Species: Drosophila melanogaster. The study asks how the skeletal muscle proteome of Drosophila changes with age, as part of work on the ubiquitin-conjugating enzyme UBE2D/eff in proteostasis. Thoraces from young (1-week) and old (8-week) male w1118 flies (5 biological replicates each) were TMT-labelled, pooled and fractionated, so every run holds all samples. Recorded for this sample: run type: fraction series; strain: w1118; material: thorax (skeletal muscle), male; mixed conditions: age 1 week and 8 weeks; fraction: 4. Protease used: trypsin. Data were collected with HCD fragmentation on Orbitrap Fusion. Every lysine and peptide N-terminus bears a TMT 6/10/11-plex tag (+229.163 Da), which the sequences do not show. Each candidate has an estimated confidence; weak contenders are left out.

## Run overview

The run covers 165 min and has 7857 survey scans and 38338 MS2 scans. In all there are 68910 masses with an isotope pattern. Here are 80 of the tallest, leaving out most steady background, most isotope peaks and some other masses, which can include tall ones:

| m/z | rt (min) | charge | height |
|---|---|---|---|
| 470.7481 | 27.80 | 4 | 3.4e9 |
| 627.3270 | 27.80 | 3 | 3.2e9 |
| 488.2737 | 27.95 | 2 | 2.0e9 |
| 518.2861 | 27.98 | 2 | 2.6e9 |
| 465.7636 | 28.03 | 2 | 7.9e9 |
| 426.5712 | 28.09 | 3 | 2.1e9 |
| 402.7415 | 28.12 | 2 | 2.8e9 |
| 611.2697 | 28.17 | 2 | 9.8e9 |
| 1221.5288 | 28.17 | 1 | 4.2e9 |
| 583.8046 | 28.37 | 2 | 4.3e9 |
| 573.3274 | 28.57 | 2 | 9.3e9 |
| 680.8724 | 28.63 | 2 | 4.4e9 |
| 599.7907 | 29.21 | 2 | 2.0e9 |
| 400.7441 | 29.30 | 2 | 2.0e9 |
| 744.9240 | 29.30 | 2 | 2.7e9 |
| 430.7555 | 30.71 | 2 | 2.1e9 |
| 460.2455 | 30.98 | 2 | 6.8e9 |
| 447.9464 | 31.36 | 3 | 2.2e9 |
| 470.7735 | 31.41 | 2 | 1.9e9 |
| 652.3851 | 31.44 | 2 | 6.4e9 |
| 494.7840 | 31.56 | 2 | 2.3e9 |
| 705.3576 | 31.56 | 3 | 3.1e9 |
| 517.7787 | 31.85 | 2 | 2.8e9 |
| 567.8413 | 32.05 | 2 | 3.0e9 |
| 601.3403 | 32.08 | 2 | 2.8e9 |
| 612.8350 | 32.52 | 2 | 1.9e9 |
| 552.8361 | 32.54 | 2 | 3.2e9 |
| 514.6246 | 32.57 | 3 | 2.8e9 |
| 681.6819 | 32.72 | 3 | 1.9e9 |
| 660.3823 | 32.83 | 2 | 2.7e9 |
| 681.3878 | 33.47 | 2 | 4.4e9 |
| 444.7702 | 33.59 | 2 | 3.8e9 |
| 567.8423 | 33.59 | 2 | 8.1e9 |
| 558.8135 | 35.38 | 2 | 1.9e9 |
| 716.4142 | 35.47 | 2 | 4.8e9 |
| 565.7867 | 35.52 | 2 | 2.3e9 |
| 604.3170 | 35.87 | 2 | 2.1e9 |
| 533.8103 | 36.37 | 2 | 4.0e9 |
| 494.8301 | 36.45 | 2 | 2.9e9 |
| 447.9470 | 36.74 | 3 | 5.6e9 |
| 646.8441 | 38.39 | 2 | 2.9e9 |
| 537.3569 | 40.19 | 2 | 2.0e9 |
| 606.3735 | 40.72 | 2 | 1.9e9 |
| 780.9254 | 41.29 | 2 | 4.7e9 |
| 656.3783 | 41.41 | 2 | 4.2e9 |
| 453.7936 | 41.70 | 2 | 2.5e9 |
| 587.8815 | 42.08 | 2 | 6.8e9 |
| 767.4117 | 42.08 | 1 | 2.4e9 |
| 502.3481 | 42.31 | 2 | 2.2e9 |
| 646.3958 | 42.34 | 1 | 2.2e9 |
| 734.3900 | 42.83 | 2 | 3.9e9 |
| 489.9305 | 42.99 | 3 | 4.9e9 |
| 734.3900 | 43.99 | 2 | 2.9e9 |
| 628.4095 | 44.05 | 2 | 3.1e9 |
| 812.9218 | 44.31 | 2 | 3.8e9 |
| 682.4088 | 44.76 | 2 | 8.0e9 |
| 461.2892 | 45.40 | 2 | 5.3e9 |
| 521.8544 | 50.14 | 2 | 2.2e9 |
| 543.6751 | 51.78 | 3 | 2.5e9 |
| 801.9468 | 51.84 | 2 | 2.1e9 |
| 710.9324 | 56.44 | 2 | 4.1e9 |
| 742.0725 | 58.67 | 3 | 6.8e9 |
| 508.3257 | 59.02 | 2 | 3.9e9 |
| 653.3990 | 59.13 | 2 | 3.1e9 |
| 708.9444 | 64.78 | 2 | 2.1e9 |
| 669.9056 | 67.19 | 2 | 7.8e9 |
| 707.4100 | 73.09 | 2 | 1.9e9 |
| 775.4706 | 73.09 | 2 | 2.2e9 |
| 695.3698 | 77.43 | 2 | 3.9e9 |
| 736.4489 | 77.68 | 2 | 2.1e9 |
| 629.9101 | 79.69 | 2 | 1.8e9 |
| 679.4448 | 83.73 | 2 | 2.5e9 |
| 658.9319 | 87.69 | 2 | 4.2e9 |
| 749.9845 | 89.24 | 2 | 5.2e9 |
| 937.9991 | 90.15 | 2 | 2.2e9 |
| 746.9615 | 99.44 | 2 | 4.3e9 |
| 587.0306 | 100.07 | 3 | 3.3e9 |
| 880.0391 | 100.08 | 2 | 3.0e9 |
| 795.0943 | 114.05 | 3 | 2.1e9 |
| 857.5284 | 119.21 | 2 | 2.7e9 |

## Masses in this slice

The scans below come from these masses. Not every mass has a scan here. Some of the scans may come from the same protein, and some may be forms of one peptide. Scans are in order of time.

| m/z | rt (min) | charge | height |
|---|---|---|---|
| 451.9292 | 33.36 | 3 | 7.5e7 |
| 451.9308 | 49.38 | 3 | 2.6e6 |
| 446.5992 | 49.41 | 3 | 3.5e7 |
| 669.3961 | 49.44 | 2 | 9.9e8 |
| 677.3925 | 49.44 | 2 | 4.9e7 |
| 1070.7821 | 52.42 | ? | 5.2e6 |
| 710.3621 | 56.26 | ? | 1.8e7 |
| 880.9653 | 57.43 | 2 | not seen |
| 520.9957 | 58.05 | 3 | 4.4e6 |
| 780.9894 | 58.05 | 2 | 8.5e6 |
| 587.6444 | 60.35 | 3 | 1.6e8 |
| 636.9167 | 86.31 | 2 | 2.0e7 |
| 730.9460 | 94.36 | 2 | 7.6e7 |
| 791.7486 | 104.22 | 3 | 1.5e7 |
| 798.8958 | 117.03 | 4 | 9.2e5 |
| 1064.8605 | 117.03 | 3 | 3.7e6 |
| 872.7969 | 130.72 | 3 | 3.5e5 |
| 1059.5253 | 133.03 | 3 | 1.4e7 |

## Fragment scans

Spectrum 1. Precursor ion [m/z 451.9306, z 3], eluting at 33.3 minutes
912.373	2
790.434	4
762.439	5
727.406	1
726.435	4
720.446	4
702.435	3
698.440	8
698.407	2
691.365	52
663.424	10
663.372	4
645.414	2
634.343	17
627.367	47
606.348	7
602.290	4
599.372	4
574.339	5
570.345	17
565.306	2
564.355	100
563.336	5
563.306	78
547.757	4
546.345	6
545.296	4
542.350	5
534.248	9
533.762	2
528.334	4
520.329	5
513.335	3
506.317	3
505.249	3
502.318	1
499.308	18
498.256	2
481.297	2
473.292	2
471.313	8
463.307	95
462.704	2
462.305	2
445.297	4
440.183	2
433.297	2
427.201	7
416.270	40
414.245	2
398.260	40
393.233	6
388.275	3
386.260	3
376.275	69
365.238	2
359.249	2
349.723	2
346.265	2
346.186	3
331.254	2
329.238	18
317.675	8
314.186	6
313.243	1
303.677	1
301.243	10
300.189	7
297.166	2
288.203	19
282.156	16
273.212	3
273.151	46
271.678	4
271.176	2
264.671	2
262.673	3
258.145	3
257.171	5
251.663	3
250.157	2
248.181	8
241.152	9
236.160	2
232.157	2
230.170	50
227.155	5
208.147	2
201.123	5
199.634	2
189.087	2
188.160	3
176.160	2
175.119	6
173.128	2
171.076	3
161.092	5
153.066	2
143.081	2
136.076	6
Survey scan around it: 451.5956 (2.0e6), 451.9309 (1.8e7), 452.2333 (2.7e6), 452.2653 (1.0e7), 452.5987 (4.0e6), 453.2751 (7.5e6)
Matches:
  VSM[Oxidation]AGVTSK	99%
Fragment matches: 161.092 [int(TS-CO)], 171.076 [int(TS-H2O)], 173.128 [int(VT-CO)], 189.087 [int(TS)], 201.123 [int(VT)], 230.170 [tag ion], 232.157 [y2++], 258.145 [int(GVT)], 301.243 [a1+], 329.238 [b1+], 359.249 [y1-NH3+], 376.275 [y1+], 388.275 [a2+], 398.260 [b2-H2O+], 416.270 [b2+], 445.297 [y2-H2O+], 463.307 [y2+], 499.308 [b3-CH4SO+], 545.296 [b3-H2O+], 546.345 [y3-H2O+], 563.306 [b3+], 564.355 [y3+], 570.345 [b4-CH4SO+], 606.348 [a4+], 627.367 [b5-CH4SO+], 634.343 [b4+], 645.414 [y4-H2O+], 663.372 [a5+], 663.424 [y4+], 691.365 [b5+], 702.435 [y5-H2O+], 720.446 [y5+], 726.435 [b6-CH4SO+], 762.439 [a6+], 790.434 [b6+]

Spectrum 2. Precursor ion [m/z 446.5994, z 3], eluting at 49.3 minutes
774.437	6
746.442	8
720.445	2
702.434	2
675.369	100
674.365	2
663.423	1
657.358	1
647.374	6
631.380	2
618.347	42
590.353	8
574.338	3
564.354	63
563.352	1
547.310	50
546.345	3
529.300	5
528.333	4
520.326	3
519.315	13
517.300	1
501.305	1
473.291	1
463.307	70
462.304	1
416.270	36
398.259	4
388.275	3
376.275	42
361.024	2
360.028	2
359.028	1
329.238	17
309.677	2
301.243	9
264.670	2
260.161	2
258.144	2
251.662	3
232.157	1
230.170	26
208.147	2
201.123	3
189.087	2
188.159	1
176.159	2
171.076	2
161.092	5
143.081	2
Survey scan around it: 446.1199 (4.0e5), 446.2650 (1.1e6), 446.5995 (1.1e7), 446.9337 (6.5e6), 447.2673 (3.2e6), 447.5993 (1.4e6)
Compared with scan 1, the neutral mass is about 15.99 Da lighter. Recurring here: scan 1's b1+, b2+, y1+, y2+, y2++, y3+, y4+ and y5+. Moved by the same mass: scan 1's b3+ to 547.310, b4+ to 618.347, b5+ to 675.369, b6+ to 774.437.
Matches:
  VSMAGVTSK	99%
Fragment matches: 161.092 [int(TS-CO)], 171.076 [int(TS-H2O)], 189.087 [int(TS)], 201.123 [int(VT)], 230.170 [tag ion], 232.157 [y2++], 258.144 [int(GVT)], 301.243 [a1+], 329.238 [b1+], 376.275 [y1+], 388.275 [a2+], 398.259 [b2-H2O+], 416.270 [b2+], 463.307 [y2+], 519.315 [a3+], 529.300 [b3-H2O+], 546.345 [y3-H2O+], 547.310 [b3+], 564.354 [y3+], 590.353 [a4+], 618.347 [b4+], 647.374 [a5+], 657.358 [b5-H2O+], 663.423 [y4+], 675.369 [b5+], 702.434 [y5-H2O+], 720.445 [y5+], 746.442 [a6+], 774.437 [b6+]

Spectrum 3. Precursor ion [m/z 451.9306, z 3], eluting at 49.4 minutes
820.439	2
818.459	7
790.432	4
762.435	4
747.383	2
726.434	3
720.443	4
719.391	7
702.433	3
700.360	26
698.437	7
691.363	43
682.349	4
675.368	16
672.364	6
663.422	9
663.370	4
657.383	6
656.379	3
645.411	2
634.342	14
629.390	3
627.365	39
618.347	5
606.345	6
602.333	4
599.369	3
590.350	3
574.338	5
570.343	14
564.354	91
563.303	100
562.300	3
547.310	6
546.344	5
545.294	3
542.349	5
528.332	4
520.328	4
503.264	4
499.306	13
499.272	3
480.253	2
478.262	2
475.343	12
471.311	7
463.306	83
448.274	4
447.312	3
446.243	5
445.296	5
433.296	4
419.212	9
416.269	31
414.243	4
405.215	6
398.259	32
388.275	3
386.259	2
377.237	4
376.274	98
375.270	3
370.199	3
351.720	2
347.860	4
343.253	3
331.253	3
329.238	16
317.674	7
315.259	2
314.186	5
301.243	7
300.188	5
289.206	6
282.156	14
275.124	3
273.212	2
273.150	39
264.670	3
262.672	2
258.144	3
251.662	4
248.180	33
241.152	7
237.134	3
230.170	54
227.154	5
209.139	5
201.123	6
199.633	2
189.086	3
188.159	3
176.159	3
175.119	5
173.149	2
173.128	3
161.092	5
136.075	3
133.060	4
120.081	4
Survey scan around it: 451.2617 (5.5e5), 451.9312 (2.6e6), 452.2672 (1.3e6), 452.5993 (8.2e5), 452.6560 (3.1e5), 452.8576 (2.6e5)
The same precursor as scan 1, but 16 min later. Shared peaks include scan 1's b4+, b5+, b6+, y1+, y2+, y3+, y4+ and y5+.
Matches:
  VSM[Oxidation]AGVTSK	99%
Fragment matches: 161.092 [int(TS-CO)], 173.128 [int(VT-CO)], 189.086 [int(TS)], 201.123 [int(VT)], 230.170 [tag ion], 258.144 [int(GVT)], 301.243 [a1+], 329.238 [b1+], 351.720 [y5-H2O++], 376.274 [y1+], 388.275 [a2+], 398.259 [b2-H2O+], 416.269 [b2+], 445.296 [y2-H2O+], 463.306 [y2+], 499.306 [b3-CH4SO+], 545.294 [b3-H2O+], 546.344 [y3-H2O+], 563.303 [b3+], 564.354 [y3+], 570.343 [b4-CH4SO+], 606.345 [a4+], 627.365 [b5-CH4SO+], 634.342 [b4+], 645.411 [y4-H2O+], 663.370 [a5+], 663.422 [y4+], 691.363 [b5+], 702.433 [y5-H2O+], 720.443 [y5+], 726.434 [b6-CH4SO+], 762.435 [a6+], 790.432 [b6+]

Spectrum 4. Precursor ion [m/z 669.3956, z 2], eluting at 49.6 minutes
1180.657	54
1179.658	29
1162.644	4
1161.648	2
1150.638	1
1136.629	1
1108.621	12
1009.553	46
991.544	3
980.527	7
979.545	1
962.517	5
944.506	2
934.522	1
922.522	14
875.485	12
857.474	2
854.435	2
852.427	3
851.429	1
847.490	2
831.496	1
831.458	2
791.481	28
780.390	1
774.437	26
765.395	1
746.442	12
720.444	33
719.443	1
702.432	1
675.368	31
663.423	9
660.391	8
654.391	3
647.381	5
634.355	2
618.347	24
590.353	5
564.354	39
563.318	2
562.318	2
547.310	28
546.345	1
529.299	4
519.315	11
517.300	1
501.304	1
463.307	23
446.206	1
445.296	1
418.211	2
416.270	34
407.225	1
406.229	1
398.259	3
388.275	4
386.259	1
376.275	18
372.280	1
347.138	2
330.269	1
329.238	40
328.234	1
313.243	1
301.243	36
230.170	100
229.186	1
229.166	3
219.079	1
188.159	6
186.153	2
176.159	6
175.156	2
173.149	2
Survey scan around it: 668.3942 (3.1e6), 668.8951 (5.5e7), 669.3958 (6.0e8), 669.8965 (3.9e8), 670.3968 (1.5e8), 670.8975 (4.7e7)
Same neutral mass as scan 2, at another charge and at about the same time. The peaks in common include scan 2's b4+, b5+, b6+, y1+, y2+, y3+, y4+ and y5+.
Matches:
  VSMAGVTSK	99%
Fragment matches: 219.079 [int(SM)], 230.170 [tag ion], 301.243 [a1+], 329.238 [b1+], 347.138 [int(SMAG)], 376.275 [y1+], 388.275 [a2+], 398.259 [b2-H2O+], 416.270 [b2+], 445.296 [y2-H2O+], 463.307 [y2+], 519.315 [a3+], 529.299 [b3-H2O+], 546.345 [y3-H2O+], 547.310 [b3+], 564.354 [y3+], 590.353 [a4+], 618.347 [b4+], 660.391 [p-H2O++], 663.423 [y4+], 675.368 [b5+], 702.432 [y5-H2O+], 720.444 [y5+], 746.442 [a6+], 774.437 [b6+], 791.481 [y6+], 847.490 [a7+], 857.474 [b7-H2O+], 875.485 [b7+], 922.522 [y7+], 934.522 [a8+], 944.506 [b8-H2O+], 962.517 [b8+], 991.544 [y8-H2O+], 1009.553 [y8+]

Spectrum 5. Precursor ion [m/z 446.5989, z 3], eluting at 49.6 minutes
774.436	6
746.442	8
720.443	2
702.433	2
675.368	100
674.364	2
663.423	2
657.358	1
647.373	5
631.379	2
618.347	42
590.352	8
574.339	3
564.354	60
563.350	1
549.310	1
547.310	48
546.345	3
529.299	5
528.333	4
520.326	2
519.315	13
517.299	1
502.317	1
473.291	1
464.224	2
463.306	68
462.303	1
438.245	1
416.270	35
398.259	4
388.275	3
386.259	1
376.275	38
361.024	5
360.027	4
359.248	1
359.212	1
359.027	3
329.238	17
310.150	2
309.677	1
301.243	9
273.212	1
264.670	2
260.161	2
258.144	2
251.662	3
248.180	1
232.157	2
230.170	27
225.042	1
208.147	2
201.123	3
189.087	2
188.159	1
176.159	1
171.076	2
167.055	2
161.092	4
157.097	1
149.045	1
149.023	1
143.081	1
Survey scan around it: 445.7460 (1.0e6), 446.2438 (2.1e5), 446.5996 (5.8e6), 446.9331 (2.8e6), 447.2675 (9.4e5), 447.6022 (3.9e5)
Same precursor as scan 2 and at about the same time. Recurring here: that scan's b5+, b6+, y1+, y2+, y2++, y3+, y4+ and y5+.
Matches:
  VSMAGVTSK	99%
Fragment matches: 157.097 [int(GV)], 161.092 [int(TS-CO)], 171.076 [int(TS-H2O)], 189.087 [int(TS)], 201.123 [int(VT)], 230.170 [tag ion], 232.157 [y2++], 258.144 [int(GVT)], 301.243 [a1+], 329.238 [b1+], 359.248 [y1-NH3+], 376.275 [y1+], 388.275 [a2+], 398.259 [b2-H2O+], 416.270 [b2+], 463.306 [y2+], 519.315 [a3+], 529.299 [b3-H2O+], 546.345 [y3-H2O+], 547.310 [b3+], 564.354 [y3+], 590.352 [a4+], 618.347 [b4+], 647.373 [a5+], 657.358 [b5-H2O+], 663.423 [y4+], 675.368 [b5+], 702.433 [y5-H2O+], 720.443 [y5+], 746.442 [a6+], 774.436 [b6+]

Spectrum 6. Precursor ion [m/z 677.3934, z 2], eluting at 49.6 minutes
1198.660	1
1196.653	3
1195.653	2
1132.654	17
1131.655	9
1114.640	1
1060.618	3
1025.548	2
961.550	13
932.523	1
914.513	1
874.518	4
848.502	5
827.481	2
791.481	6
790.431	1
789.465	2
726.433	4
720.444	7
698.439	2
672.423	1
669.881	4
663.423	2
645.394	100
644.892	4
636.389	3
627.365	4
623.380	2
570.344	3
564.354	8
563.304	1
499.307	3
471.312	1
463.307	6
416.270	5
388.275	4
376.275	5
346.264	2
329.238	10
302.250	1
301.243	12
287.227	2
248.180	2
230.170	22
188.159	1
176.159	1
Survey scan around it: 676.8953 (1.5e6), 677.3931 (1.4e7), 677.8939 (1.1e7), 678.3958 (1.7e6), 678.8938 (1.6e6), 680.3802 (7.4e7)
The same neutral mass as scan 1, at another charge, but 16 min later. Shared peaks include that scan's b2+, b3+, b6+, y1+, y2+, y3+, y4+ and y5+.
Matches:
  VSM[Oxidation]AGVTSK	99%
Fragment matches: 230.170 [tag ion], 301.243 [a1+], 329.238 [b1+], 376.275 [y1+], 388.275 [a2+], 416.270 [b2+], 463.307 [y2+], 499.307 [b3-CH4SO+], 563.304 [b3+], 564.354 [y3+], 570.344 [b4-CH4SO+], 627.365 [b5-CH4SO+], 645.394 [p-CH4SO++], 663.423 [y4+], 720.444 [y5+], 726.433 [b6-CH4SO+], 790.431 [b6+], 791.481 [y6+], 827.481 [b7-CH4SO+], 874.518 [y7-CH4SO+], 914.513 [b8-CH4SO+], 961.550 [y8-CH4SO+], 1025.548 [y8+]

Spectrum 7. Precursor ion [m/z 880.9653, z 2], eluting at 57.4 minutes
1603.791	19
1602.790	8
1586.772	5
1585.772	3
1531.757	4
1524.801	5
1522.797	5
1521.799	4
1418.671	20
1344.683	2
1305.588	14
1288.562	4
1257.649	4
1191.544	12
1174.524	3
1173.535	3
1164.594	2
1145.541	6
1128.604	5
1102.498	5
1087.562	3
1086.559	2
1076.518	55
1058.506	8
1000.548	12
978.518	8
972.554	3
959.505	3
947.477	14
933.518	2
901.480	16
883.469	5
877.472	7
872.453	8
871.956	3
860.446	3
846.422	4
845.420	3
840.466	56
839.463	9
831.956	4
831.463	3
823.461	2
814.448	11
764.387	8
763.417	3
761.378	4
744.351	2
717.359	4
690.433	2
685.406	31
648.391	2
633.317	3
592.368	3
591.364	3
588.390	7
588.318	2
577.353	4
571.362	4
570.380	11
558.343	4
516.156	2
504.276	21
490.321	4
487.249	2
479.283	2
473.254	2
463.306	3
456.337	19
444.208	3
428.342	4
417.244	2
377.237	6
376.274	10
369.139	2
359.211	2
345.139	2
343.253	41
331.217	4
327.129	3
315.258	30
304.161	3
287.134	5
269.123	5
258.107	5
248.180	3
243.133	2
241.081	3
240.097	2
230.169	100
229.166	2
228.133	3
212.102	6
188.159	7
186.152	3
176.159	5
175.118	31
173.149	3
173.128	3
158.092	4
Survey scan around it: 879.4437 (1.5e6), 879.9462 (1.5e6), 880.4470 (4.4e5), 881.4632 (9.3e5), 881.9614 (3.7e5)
Matches:
  IINDESVQESLER	99%
Fragment matches: 158.092 [y1-NH3+], 175.118 [y1+], 228.133 [int(IN)], 230.169 [tag ion], 240.097 [int(QE-H2O)], 243.133 [int(LE)], 258.107 [int(QE)], 287.134 [y2-NH3+], 304.161 [y2+], 315.258 [a1+], 327.129 [int(QES-H2O)], 343.253 [b1+], 345.139 [int(QES)], 417.244 [y3+], 428.342 [a2+], 444.208 [int(ESVQ)], 456.337 [b2+], 487.249 [y4-NH3+], 504.276 [y4+], 570.380 [b3+], 633.317 [y5+], 685.406 [b4+], 744.351 [y6-NH3+], 761.378 [y6+], 814.448 [b5+], 860.446 [y7+], 871.956 [p-H2O++], 872.453 [p-NH3++], 883.469 [b6-H2O+], 901.480 [b6+], 947.477 [y8+], 972.554 [a7+], 1000.548 [b7+], 1058.506 [y9-H2O+], 1076.518 [y9+], 1128.604 [b8+], 1173.535 [y10-H2O+], 1174.524 [y10-NH3+], 1191.544 [y10+], 1257.649 [b9+], 1288.562 [y11-NH3+], 1305.588 [y11+], 1344.683 [b10+], 1418.671 [y12+]

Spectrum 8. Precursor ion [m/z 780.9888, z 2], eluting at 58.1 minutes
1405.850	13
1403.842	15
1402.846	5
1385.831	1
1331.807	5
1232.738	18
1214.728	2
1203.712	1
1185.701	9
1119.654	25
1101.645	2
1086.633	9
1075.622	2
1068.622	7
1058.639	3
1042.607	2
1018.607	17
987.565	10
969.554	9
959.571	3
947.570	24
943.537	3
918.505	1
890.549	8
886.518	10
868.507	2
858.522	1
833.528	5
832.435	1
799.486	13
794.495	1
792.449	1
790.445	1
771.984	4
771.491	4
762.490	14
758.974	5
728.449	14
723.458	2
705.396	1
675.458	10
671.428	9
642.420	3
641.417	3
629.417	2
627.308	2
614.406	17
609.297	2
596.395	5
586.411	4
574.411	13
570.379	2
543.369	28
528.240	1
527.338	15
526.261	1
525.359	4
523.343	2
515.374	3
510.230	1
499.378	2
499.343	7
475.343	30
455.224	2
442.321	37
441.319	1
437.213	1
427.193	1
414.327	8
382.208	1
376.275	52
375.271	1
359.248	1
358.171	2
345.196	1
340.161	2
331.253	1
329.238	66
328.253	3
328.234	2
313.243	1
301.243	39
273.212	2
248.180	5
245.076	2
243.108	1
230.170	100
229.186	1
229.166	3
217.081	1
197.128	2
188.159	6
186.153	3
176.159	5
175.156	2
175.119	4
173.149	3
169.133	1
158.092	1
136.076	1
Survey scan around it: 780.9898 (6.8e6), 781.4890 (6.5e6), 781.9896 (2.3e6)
Matches:
  VITAGGASTVVK	99%
Fragment matches: 230.170 [tag ion], 301.243 [a1+], 329.238 [b1+], 359.248 [y1-NH3+], 376.275 [y1+], 414.327 [a2+], 442.321 [b2+], 475.343 [y2+], 515.374 [a3+], 525.359 [b3-H2O+], 543.369 [b3+], 574.411 [y3+], 586.411 [a4+], 596.395 [b4-H2O+], 614.406 [b4+], 671.428 [b5+], 675.458 [y4+], 728.449 [b6+], 762.490 [y5+], 771.491 [a7+], 771.984 [p-H2O++], 799.486 [b7+], 833.528 [y6+], 858.522 [a8+], 868.507 [b8-H2O+], 886.518 [b8+], 890.549 [y7+], 947.570 [y8+], 959.571 [a9+], 969.554 [b9-H2O+], 987.565 [b9+], 1018.607 [y9+], 1058.639 [a10+], 1068.622 [b10-H2O+], 1086.633 [b10+], 1101.645 [y10-H2O+], 1119.654 [y10+], 1185.701 [b11+], 1214.728 [y11-H2O+], 1232.738 [y11+]

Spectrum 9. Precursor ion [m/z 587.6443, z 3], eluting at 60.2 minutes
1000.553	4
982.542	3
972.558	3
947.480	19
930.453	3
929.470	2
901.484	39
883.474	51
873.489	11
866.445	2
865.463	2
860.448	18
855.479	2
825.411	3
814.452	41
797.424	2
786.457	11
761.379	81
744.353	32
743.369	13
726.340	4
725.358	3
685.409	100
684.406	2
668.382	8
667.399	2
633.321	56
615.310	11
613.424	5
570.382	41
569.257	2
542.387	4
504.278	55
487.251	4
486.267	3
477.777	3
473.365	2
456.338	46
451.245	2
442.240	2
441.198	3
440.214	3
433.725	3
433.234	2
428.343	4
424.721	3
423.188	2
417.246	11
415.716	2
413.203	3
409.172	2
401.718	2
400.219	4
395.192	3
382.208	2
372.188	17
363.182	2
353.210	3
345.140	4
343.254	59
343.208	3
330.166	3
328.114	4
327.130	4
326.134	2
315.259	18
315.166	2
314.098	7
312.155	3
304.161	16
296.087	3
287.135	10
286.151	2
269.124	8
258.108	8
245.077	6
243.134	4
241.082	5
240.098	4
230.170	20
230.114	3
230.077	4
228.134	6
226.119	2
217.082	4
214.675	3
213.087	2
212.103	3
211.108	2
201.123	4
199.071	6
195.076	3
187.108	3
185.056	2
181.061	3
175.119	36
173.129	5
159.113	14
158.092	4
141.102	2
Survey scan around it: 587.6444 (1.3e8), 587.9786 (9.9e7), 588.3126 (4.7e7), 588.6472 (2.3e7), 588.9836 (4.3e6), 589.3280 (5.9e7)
The same neutral mass as scan 7, at another charge, but 3 min later. The peaks in common include scan 7's y1+, y2+, y3+, y4+, y5+, y6+, y7+ and y8+.
Matches:
  IINDESVQESLER	99%
Fragment matches: 158.092 [y1-NH3+], 159.113 [int(SV-CO)], 173.129 [int(SL-CO)], 175.119 [y1+], 187.108 [int(SV)], 199.071 [int(ES-H2O)], 201.123 [int(SL)], 217.082 [int(ES)], 228.134 [int(IN)], 230.077 [int(ND)], 230.114 [int(QE-CO)], 230.170 [tag ion], 240.098 [int(QE-H2O)], 243.134 [int(LE)], 245.077 [int(DE)], 258.108 [int(QE)], 286.151 [y2-H2O+], 287.135 [y2-NH3+], 304.161 [y2+], 312.155 [int(ESL-H2O)], 315.166 [int(SVQ)], 315.259 [a1+], 327.130 [int(QES-H2O)], 330.166 [int(ESL)], 343.254 [b1+], 345.140 [int(QES)], 372.188 [y6-H2O++], 400.219 [y3-NH3+], 417.246 [y3+], 428.343 [a2+], 456.338 [b2+], 486.267 [y4-H2O+], 487.251 [y4-NH3+], 504.278 [y4+], 542.387 [a3+], 570.382 [b3+], 615.310 [y5-H2O+], 633.321 [y5+], 667.399 [b4-H2O+], 668.382 [b4-NH3+], 685.409 [b4+], 743.369 [y6-H2O+], 744.353 [y6-NH3+], 761.379 [y6+], 786.457 [a5+], 797.424 [b5-NH3+], 814.452 [b5+], 860.448 [y7+], 873.489 [a6+], 883.474 [b6-H2O+], 901.484 [b6+], 929.470 [y8-H2O+], 930.453 [y8-NH3+], 947.480 [y8+], 972.558 [a7+], 982.542 [b7-H2O+], 1000.553 [b7+]

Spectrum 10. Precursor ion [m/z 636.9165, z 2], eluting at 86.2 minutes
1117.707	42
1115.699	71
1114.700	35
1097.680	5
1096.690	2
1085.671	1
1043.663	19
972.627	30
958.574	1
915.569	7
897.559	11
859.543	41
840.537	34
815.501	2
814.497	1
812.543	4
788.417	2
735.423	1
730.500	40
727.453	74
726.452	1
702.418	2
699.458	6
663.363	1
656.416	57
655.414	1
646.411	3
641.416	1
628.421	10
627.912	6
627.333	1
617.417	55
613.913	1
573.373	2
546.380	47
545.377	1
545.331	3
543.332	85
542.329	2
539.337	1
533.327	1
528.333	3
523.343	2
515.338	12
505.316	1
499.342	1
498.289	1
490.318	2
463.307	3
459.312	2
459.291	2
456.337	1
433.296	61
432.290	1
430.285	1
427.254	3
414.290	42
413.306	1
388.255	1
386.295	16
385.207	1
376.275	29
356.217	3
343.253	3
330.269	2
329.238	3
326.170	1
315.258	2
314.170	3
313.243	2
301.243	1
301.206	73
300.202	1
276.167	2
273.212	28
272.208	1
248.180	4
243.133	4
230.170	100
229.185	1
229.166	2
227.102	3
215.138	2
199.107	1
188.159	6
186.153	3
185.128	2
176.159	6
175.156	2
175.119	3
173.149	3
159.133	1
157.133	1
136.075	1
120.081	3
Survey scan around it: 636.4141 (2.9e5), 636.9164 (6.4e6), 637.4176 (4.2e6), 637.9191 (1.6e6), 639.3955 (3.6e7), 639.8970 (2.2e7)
Matches:
  AIELALGK	99%
Fragment matches: 157.133 [int(LA-CO)], 185.128 [int(LA)], 215.138 [int(IE-CO)], 230.170 [tag ion], 243.133 [int(IE)], 273.212 [a1+], 301.206 [b1+], 314.170 [int(ELA)], 356.217 [int(IEL)], 376.275 [y1+], 386.295 [a2+], 414.290 [b2+], 427.254 [int(IELA)], 433.296 [y2+], 515.338 [a3+], 543.332 [b3+], 546.380 [y3+], 617.417 [y4+], 627.912 [p-H2O++], 628.421 [a4+], 656.416 [b4+], 699.458 [a5+], 727.453 [b5+], 730.500 [y5+], 812.543 [a6+], 840.537 [b6+], 859.543 [y6+], 897.559 [b7+], 972.627 [y7+]

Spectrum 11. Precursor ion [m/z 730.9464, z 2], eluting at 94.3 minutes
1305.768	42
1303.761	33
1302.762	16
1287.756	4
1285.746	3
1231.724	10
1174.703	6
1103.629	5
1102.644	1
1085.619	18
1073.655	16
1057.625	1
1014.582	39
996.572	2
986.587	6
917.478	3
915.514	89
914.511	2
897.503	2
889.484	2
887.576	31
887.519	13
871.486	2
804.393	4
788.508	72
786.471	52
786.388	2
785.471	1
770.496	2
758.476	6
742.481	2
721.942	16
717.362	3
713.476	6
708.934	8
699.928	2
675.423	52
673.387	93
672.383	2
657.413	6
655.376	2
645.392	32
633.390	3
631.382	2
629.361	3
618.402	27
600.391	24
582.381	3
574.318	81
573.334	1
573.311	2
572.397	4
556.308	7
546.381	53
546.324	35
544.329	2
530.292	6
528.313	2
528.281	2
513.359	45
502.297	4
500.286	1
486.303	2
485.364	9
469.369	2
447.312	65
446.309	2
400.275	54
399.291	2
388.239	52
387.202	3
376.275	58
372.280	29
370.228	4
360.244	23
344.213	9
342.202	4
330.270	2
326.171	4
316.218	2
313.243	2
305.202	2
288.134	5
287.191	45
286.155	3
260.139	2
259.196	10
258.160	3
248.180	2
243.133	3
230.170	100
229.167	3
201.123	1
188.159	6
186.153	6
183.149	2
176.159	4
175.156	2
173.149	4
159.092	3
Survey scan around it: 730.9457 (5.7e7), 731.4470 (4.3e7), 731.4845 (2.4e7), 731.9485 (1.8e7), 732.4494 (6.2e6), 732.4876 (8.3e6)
Matches:
  GTWVLEVAK	99%
Fragment matches: 159.092 [imm(W)], 230.170 [tag ion], 243.133 [int(LE)], 258.160 [int(WV-CO)], 259.196 [a1+], 260.139 [int(TW-CO)], 286.155 [int(WV)], 287.191 [b1+], 288.134 [int(TW)], 342.202 [int(VLE)], 360.244 [a2+], 370.228 [b2-H2O+], 376.275 [y1+], 387.202 [int(TWV)], 388.239 [b2+], 447.312 [y2+], 500.286 [int(TWVL)], 528.281 [int(WVLE)], 546.324 [a3+], 546.381 [y3+], 556.308 [b3-H2O+], 574.318 [b3+], 645.392 [a4+], 655.376 [b4-H2O+], 657.413 [y4-H2O+], 673.387 [b4+], 675.423 [y4+], 721.942 [p-H2O++], 758.476 [a5+], 770.496 [y5-H2O+], 786.471 [b5+], 788.508 [y5+], 887.519 [a6+], 887.576 [y6+], 897.503 [b6-H2O+], 915.514 [b6+], 986.587 [a7+], 996.572 [b7-H2O+], 1014.582 [b7+], 1057.625 [a8+], 1073.655 [y7+], 1085.619 [b8+], 1174.703 [y8+]

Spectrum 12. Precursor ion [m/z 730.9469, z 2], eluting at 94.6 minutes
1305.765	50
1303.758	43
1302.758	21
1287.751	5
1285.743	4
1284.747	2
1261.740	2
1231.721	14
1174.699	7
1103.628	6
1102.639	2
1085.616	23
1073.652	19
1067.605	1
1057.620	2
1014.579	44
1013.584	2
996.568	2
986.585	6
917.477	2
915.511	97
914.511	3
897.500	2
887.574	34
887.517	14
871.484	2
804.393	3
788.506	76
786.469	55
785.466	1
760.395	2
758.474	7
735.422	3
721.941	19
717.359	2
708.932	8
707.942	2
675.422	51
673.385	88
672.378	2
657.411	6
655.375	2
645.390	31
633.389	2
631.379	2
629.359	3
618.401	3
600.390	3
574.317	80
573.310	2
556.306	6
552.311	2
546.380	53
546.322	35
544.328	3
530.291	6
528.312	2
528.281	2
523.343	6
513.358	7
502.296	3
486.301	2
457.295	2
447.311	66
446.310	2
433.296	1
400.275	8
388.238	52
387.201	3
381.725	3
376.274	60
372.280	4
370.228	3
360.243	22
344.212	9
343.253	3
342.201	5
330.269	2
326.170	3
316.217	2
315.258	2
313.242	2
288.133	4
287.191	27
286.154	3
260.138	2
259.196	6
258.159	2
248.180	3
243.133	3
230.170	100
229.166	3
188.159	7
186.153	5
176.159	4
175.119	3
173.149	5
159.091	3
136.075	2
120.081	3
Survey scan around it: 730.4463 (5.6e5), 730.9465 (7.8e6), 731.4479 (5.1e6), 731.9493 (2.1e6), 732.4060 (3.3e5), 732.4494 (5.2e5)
The same precursor as scan 11 and at about the same time. Recurring here: scan 11's y1+, y2+, y3+, y4+, y5+, y6+, y7+ and y8+.
Matches:
  GTWVLEVAK	99%
Fragment matches: 159.091 [imm(W)], 230.170 [tag ion], 243.133 [int(LE)], 258.159 [int(WV-CO)], 259.196 [a1+], 260.138 [int(TW-CO)], 286.154 [int(WV)], 287.191 [b1+], 288.133 [int(TW)], 342.201 [int(VLE)], 360.243 [a2+], 370.228 [b2-H2O+], 376.274 [y1+], 387.201 [int(TWV)], 388.238 [b2+], 447.311 [y2+], 528.281 [int(WVLE)], 546.322 [a3+], 546.380 [y3+], 556.306 [b3-H2O+], 574.317 [b3+], 645.390 [a4+], 655.375 [b4-H2O+], 657.411 [y4-H2O+], 673.385 [b4+], 675.422 [y4+], 721.941 [p-H2O++], 758.474 [a5+], 786.469 [b5+], 788.506 [y5+], 887.517 [a6+], 887.574 [y6+], 897.500 [b6-H2O+], 915.511 [b6+], 986.585 [a7+], 996.568 [b7-H2O+], 1014.579 [b7+], 1057.620 [a8+], 1067.605 [b8-H2O+], 1073.652 [y7+], 1085.616 [b8+], 1174.699 [y8+]

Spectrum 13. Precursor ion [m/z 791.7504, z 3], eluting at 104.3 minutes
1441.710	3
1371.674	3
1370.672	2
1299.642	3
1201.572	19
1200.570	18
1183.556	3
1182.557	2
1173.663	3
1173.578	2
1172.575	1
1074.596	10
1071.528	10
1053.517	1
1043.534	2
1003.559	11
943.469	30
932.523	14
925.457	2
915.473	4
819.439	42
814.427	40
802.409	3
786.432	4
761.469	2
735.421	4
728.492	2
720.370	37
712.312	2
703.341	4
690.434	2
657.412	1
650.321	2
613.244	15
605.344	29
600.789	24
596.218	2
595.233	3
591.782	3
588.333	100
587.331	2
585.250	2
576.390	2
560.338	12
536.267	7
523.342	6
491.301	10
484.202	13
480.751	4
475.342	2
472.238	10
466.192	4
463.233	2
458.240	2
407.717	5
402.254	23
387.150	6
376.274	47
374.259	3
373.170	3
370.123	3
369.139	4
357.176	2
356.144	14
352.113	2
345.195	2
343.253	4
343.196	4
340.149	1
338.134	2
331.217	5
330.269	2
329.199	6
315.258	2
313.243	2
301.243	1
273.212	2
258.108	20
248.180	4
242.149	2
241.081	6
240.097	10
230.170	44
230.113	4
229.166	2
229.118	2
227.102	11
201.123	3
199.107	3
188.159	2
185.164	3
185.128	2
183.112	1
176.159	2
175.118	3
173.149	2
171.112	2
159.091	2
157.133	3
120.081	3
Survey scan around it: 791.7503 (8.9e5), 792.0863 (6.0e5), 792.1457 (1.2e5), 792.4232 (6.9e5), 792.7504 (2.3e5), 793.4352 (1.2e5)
Matches:
  TAWPEEQEVAAIVDNDK	99%
Fragment matches: 157.133 [int(AI-CO)], 159.091 [imm(W)], 171.112 [int(VA)], 185.128 [int(AI)], 199.107 [int(PE-CO)], 201.123 [int(EV-CO)], 227.102 [int(PE)], 229.118 [int(EV)], 230.113 [int(EQ-CO)], 230.170 [tag ion], 240.097 [int(EQ-H2O)], 242.149 [int(VAA)], 258.108 [int(EQ)], 331.217 [b1+], 338.134 [int(PEE-H2O)], 356.144 [int(PEE)], 357.176 [int(QEV)], 369.139 [int(EEQ-H2O)], 374.259 [a2+], 376.274 [y1+], 387.150 [int(EEQ)], 402.254 [b2+], 484.202 [int(PEEQ)], 491.301 [y2+], 560.338 [a3+], 587.331 [y9++], 588.333 [b3+], 605.344 [y3+], 613.244 [int(PEEQE)], 703.341 [y4-NH3+], 712.312 [int(PEEQEV)], 720.370 [y4+], 786.432 [a5+], 802.409 [y5-NH3+], 814.427 [b5+], 819.439 [y5+], 915.473 [a6+], 925.457 [b6-H2O+], 932.523 [y6+], 943.469 [b6+], 1003.559 [y7+], 1043.534 [a7+], 1053.517 [b7-H2O+], 1071.528 [b7+], 1074.596 [y8+], 1172.575 [a8+], 1173.578 [a8+ iso1], 1173.663 [y9+], 1182.557 [b8-H2O+], 1200.570 [b8+], 1201.572 [b8+ iso1], 1299.642 [b9+], 1370.672 [b10+], 1441.710 [b11+]

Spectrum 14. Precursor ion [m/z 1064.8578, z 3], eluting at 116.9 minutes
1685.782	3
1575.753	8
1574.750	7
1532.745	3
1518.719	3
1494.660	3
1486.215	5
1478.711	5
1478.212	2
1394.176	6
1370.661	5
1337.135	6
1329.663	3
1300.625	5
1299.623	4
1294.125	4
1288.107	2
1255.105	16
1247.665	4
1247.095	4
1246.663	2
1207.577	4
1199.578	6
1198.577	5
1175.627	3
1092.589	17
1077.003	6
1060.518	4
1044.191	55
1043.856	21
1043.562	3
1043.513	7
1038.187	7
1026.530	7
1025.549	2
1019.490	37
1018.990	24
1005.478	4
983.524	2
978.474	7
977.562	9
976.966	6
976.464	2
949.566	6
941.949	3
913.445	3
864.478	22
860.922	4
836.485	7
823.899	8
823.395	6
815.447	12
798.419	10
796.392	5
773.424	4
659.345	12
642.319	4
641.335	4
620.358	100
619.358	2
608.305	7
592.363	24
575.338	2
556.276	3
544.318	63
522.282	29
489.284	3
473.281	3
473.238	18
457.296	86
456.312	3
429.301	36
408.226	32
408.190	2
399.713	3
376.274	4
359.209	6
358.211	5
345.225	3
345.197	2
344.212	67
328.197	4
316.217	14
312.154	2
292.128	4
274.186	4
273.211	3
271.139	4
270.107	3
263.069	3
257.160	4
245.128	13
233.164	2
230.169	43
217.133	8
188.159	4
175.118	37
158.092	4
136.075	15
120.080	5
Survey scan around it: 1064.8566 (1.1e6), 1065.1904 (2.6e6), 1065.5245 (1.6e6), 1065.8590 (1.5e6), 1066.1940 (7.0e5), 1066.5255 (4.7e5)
Matches:
  NLYPFIDM[Oxidation]AYQGFATGDIDRDAQAVR	99%
Fragment matches: 120.080 [imm(F)], 136.075 [imm(Y)], 158.092 [y1-NH3+], 175.118 [y1+], 217.133 [int(PF-CO)], 230.169 [tag ion], 245.128 [int(PF)], 257.160 [y2-NH3+], 263.069 [int(DM[Oxidation])], 271.139 [int(AQA)], 274.186 [y2+], 292.128 [int(YQ)], 316.217 [a1+], 328.197 [y3-NH3+], 344.212 [b1+], 345.225 [y3+], 358.211 [int(PFI)], 399.713 [y7-NH3++], 408.190 [int(YPF)], 408.226 [y7++], 429.301 [a2+], 457.296 [b2+], 473.238 [int(PFID)], 473.281 [y4+], 522.282 [y9++], 544.318 [y5+], 592.363 [a3+], 608.305 [y11++], 620.358 [b3+], 641.335 [y6-H2O+], 642.319 [y6-NH3+], 659.345 [y6+], 796.392 [y15++], 798.419 [y7-NH3+], 815.447 [y7+], 836.485 [a5+], 864.478 [b5+], 913.445 [y8-NH3+], 941.949 [y17++], 949.566 [a6+], 977.562 [b6+], 1025.549 [y9-H2O+], 1026.530 [y9-NH3+], 1043.562 [y9+], 1092.589 [b7+], 1175.627 [b8-CH4SO+], 1198.577 [y11-NH3+], 1199.578 [y11-NH3+ iso1], 1246.663 [b9-CH4SO+], 1299.623 [y12-NH3+], 1300.625 [y12-NH3+ iso1], 1370.661 [y13-NH3+], 1574.750 [y15-NH3+], 1575.753 [y15-NH3+ iso1]

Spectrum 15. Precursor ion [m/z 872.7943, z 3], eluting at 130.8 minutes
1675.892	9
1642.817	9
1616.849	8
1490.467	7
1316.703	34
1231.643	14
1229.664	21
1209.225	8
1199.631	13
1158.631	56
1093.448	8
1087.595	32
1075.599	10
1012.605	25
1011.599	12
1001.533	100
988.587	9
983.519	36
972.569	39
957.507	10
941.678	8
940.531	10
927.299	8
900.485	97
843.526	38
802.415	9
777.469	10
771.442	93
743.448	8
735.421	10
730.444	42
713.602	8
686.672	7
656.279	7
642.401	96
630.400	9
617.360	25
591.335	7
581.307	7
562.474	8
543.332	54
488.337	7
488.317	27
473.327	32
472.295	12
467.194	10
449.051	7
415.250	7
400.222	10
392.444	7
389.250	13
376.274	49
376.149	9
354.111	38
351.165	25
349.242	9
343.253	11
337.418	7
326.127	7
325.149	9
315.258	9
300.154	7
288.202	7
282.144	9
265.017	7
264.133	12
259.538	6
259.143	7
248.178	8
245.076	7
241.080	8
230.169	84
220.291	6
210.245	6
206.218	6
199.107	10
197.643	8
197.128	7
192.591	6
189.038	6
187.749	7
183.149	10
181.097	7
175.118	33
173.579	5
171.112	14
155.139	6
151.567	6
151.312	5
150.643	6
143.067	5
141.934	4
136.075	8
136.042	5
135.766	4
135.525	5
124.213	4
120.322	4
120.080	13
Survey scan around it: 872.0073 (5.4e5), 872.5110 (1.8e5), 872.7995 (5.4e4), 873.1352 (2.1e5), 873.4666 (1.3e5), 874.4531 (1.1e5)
Matches:
  IEAVEETPTTSAADEILEVTLR	99%
Fragment matches: 171.112 [int(AV)], 175.118 [y1+], 181.097 [int(TP-H2O)], 199.107 [int(TP)], 230.169 [tag ion], 245.076 [int(DE)], 282.144 [int(EAV-H2O)], 288.202 [y2+], 300.154 [int(EAV)], 315.258 [a1+], 343.253 [b1+], 389.250 [y3+], 472.295 [b2+], 488.317 [y4+], 543.332 [b3+], 617.360 [y5+], 642.401 [b4+], 730.444 [y6+], 743.448 [a5+], 771.442 [b5+], 843.526 [y7+], 900.485 [b6+], 972.569 [y8+], 983.519 [b7-H2O+], 1001.533 [b7+], 1087.595 [y9+], 1158.631 [y10+], 1199.631 [b9+], 1229.664 [y11+], 1316.703 [y12+]

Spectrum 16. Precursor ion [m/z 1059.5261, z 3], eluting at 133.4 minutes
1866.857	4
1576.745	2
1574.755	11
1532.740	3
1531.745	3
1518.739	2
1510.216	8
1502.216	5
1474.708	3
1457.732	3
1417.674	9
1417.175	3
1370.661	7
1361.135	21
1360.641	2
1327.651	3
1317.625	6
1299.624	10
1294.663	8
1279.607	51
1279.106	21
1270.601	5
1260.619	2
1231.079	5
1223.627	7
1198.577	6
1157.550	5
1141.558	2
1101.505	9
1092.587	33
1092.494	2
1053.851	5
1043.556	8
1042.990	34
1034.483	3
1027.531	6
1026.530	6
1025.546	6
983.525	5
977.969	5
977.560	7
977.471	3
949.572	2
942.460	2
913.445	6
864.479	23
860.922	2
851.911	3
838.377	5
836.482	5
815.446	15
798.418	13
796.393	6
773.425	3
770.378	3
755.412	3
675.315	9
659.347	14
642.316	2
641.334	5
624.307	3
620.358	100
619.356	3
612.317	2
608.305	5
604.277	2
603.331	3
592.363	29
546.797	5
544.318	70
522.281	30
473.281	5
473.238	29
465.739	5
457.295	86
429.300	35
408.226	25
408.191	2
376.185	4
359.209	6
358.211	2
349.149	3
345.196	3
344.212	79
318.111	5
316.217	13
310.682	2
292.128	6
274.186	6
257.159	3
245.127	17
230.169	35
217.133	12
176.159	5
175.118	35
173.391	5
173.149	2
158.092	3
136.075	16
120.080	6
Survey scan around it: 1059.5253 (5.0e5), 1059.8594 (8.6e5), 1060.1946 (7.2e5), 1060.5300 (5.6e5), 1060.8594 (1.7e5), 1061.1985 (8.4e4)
Relative to scan 14, this peptide measures about 16.00 Da lighter. The peaks in common include that scan's y5+, y6+, y7+, y7++, y9+, y9++, y11++ and y15++.
Matches:
  NLYPFIDMAYQGFATGDIDRDAQAVR	99%
Fragment matches: 120.080 [imm(F)], 136.075 [imm(Y)], 158.092 [y1-NH3+], 175.118 [y1+], 217.133 [int(PF-CO)], 230.169 [tag ion], 245.127 [int(PF)], 257.159 [y2-NH3+], 274.186 [y2+], 292.128 [int(YQ)], 316.217 [a1+], 318.111 [int(DMA)], 344.212 [b1+], 349.149 [int(YQG)], 358.211 [int(PFI)], 376.185 [int(FID)], 408.191 [int(YPF)], 408.226 [y7++], 429.300 [a2+], 457.295 [b2+], 465.739 [y8++], 473.238 [int(PFID)], 473.281 [y4+], 522.281 [y9++], 544.318 [y5+], 592.363 [a3+], 603.331 [b3-NH3+], 604.277 [int(PFIDM)], 608.305 [y11++], 620.358 [b3+], 641.334 [y6-H2O+], 642.316 [y6-NH3+], 659.347 [y6+], 675.315 [int(PFIDMA)], 796.393 [y15++], 798.418 [y7-NH3+], 815.446 [y7+], 836.482 [a5+], 851.911 [y16-NH3++], 864.479 [b5+], 913.445 [y8-NH3+], 949.572 [a6+], 977.471 [y18++], 977.560 [b6+], 977.969 [y18++ iso1], 1025.546 [y9-H2O+], 1026.530 [y9-NH3+], 1027.531 [y9-NH3+ iso1], 1034.483 [y19-NH3++], 1042.990 [y19++], 1043.556 [y9+], 1053.851 [p-NH3+++], 1092.587 [b7+], 1141.558 [y10-NH3+], 1198.577 [y11-NH3+], 1223.627 [b8+], 1270.601 [y23-NH3++], 1279.106 [y23++], 1279.607 [y23++ iso1], 1294.663 [b9+], 1299.624 [y12-NH3+], 1360.641 [y24++], 1370.661 [y13-NH3+], 1417.175 [y25++], 1417.674 [y25++ iso1], 1457.732 [b10+], 1574.755 [y15-NH3+]

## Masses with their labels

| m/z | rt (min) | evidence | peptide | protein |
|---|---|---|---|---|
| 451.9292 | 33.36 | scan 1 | VSM[Oxidation]AGVTSK | Got2-RA |
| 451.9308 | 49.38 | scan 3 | VSM[Oxidation]AGVTSK | Got2-RA |
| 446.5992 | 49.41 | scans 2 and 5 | VSMAGVTSK | Got2-RA |
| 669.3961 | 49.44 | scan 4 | VSMAGVTSK | Got2-RA |
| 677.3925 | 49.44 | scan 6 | VSM[Oxidation]AGVTSK | Got2-RA |
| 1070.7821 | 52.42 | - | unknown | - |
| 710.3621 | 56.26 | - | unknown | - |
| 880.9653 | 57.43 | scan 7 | IINDESVQESLER | Gdh |
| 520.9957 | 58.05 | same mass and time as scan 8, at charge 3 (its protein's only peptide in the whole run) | VITAGGASTVVK | Combgap, isoform L (A8DYD1) (rests on one peptide) |
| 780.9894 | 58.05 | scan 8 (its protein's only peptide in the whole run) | VITAGGASTVVK | Combgap, isoform L (A8DYD1) (rests on one peptide) |
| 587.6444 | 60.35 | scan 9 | IINDESVQESLER | Gdh |
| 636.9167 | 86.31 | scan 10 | AIELALGK | Got2-RA |
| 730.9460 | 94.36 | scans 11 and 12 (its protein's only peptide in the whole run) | GTWVLEVAK | GEO10187p1 (Q4QPR8) (rests on one peptide) |
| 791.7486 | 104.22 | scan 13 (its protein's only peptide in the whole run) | TAWPEEQEVAAIVDNDK | eIF3l (rests on one peptide) |
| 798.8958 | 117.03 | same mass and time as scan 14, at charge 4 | NLYPFIDM[Oxidation]AYQGFATGDIDRDAQAVR | Got2-RA |
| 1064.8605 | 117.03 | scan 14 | NLYPFIDM[Oxidation]AYQGFATGDIDRDAQAVR | Got2-RA |
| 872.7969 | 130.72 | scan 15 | IEAVEETPTTSAADEILEVTLR | dRNF34 |
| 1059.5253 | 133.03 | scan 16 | NLYPFIDMAYQGFATGDIDRDAQAVR | Got2-RA |

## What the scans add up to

- Scans 1, 2, 3, 4, 5, 6, 10, 14 and 16: 3 peptides of Aspartate aminotransferase (Got2-RA, H5V866). These scans cover residues 111-118, 239-264 and 410-418 of its 432 residues.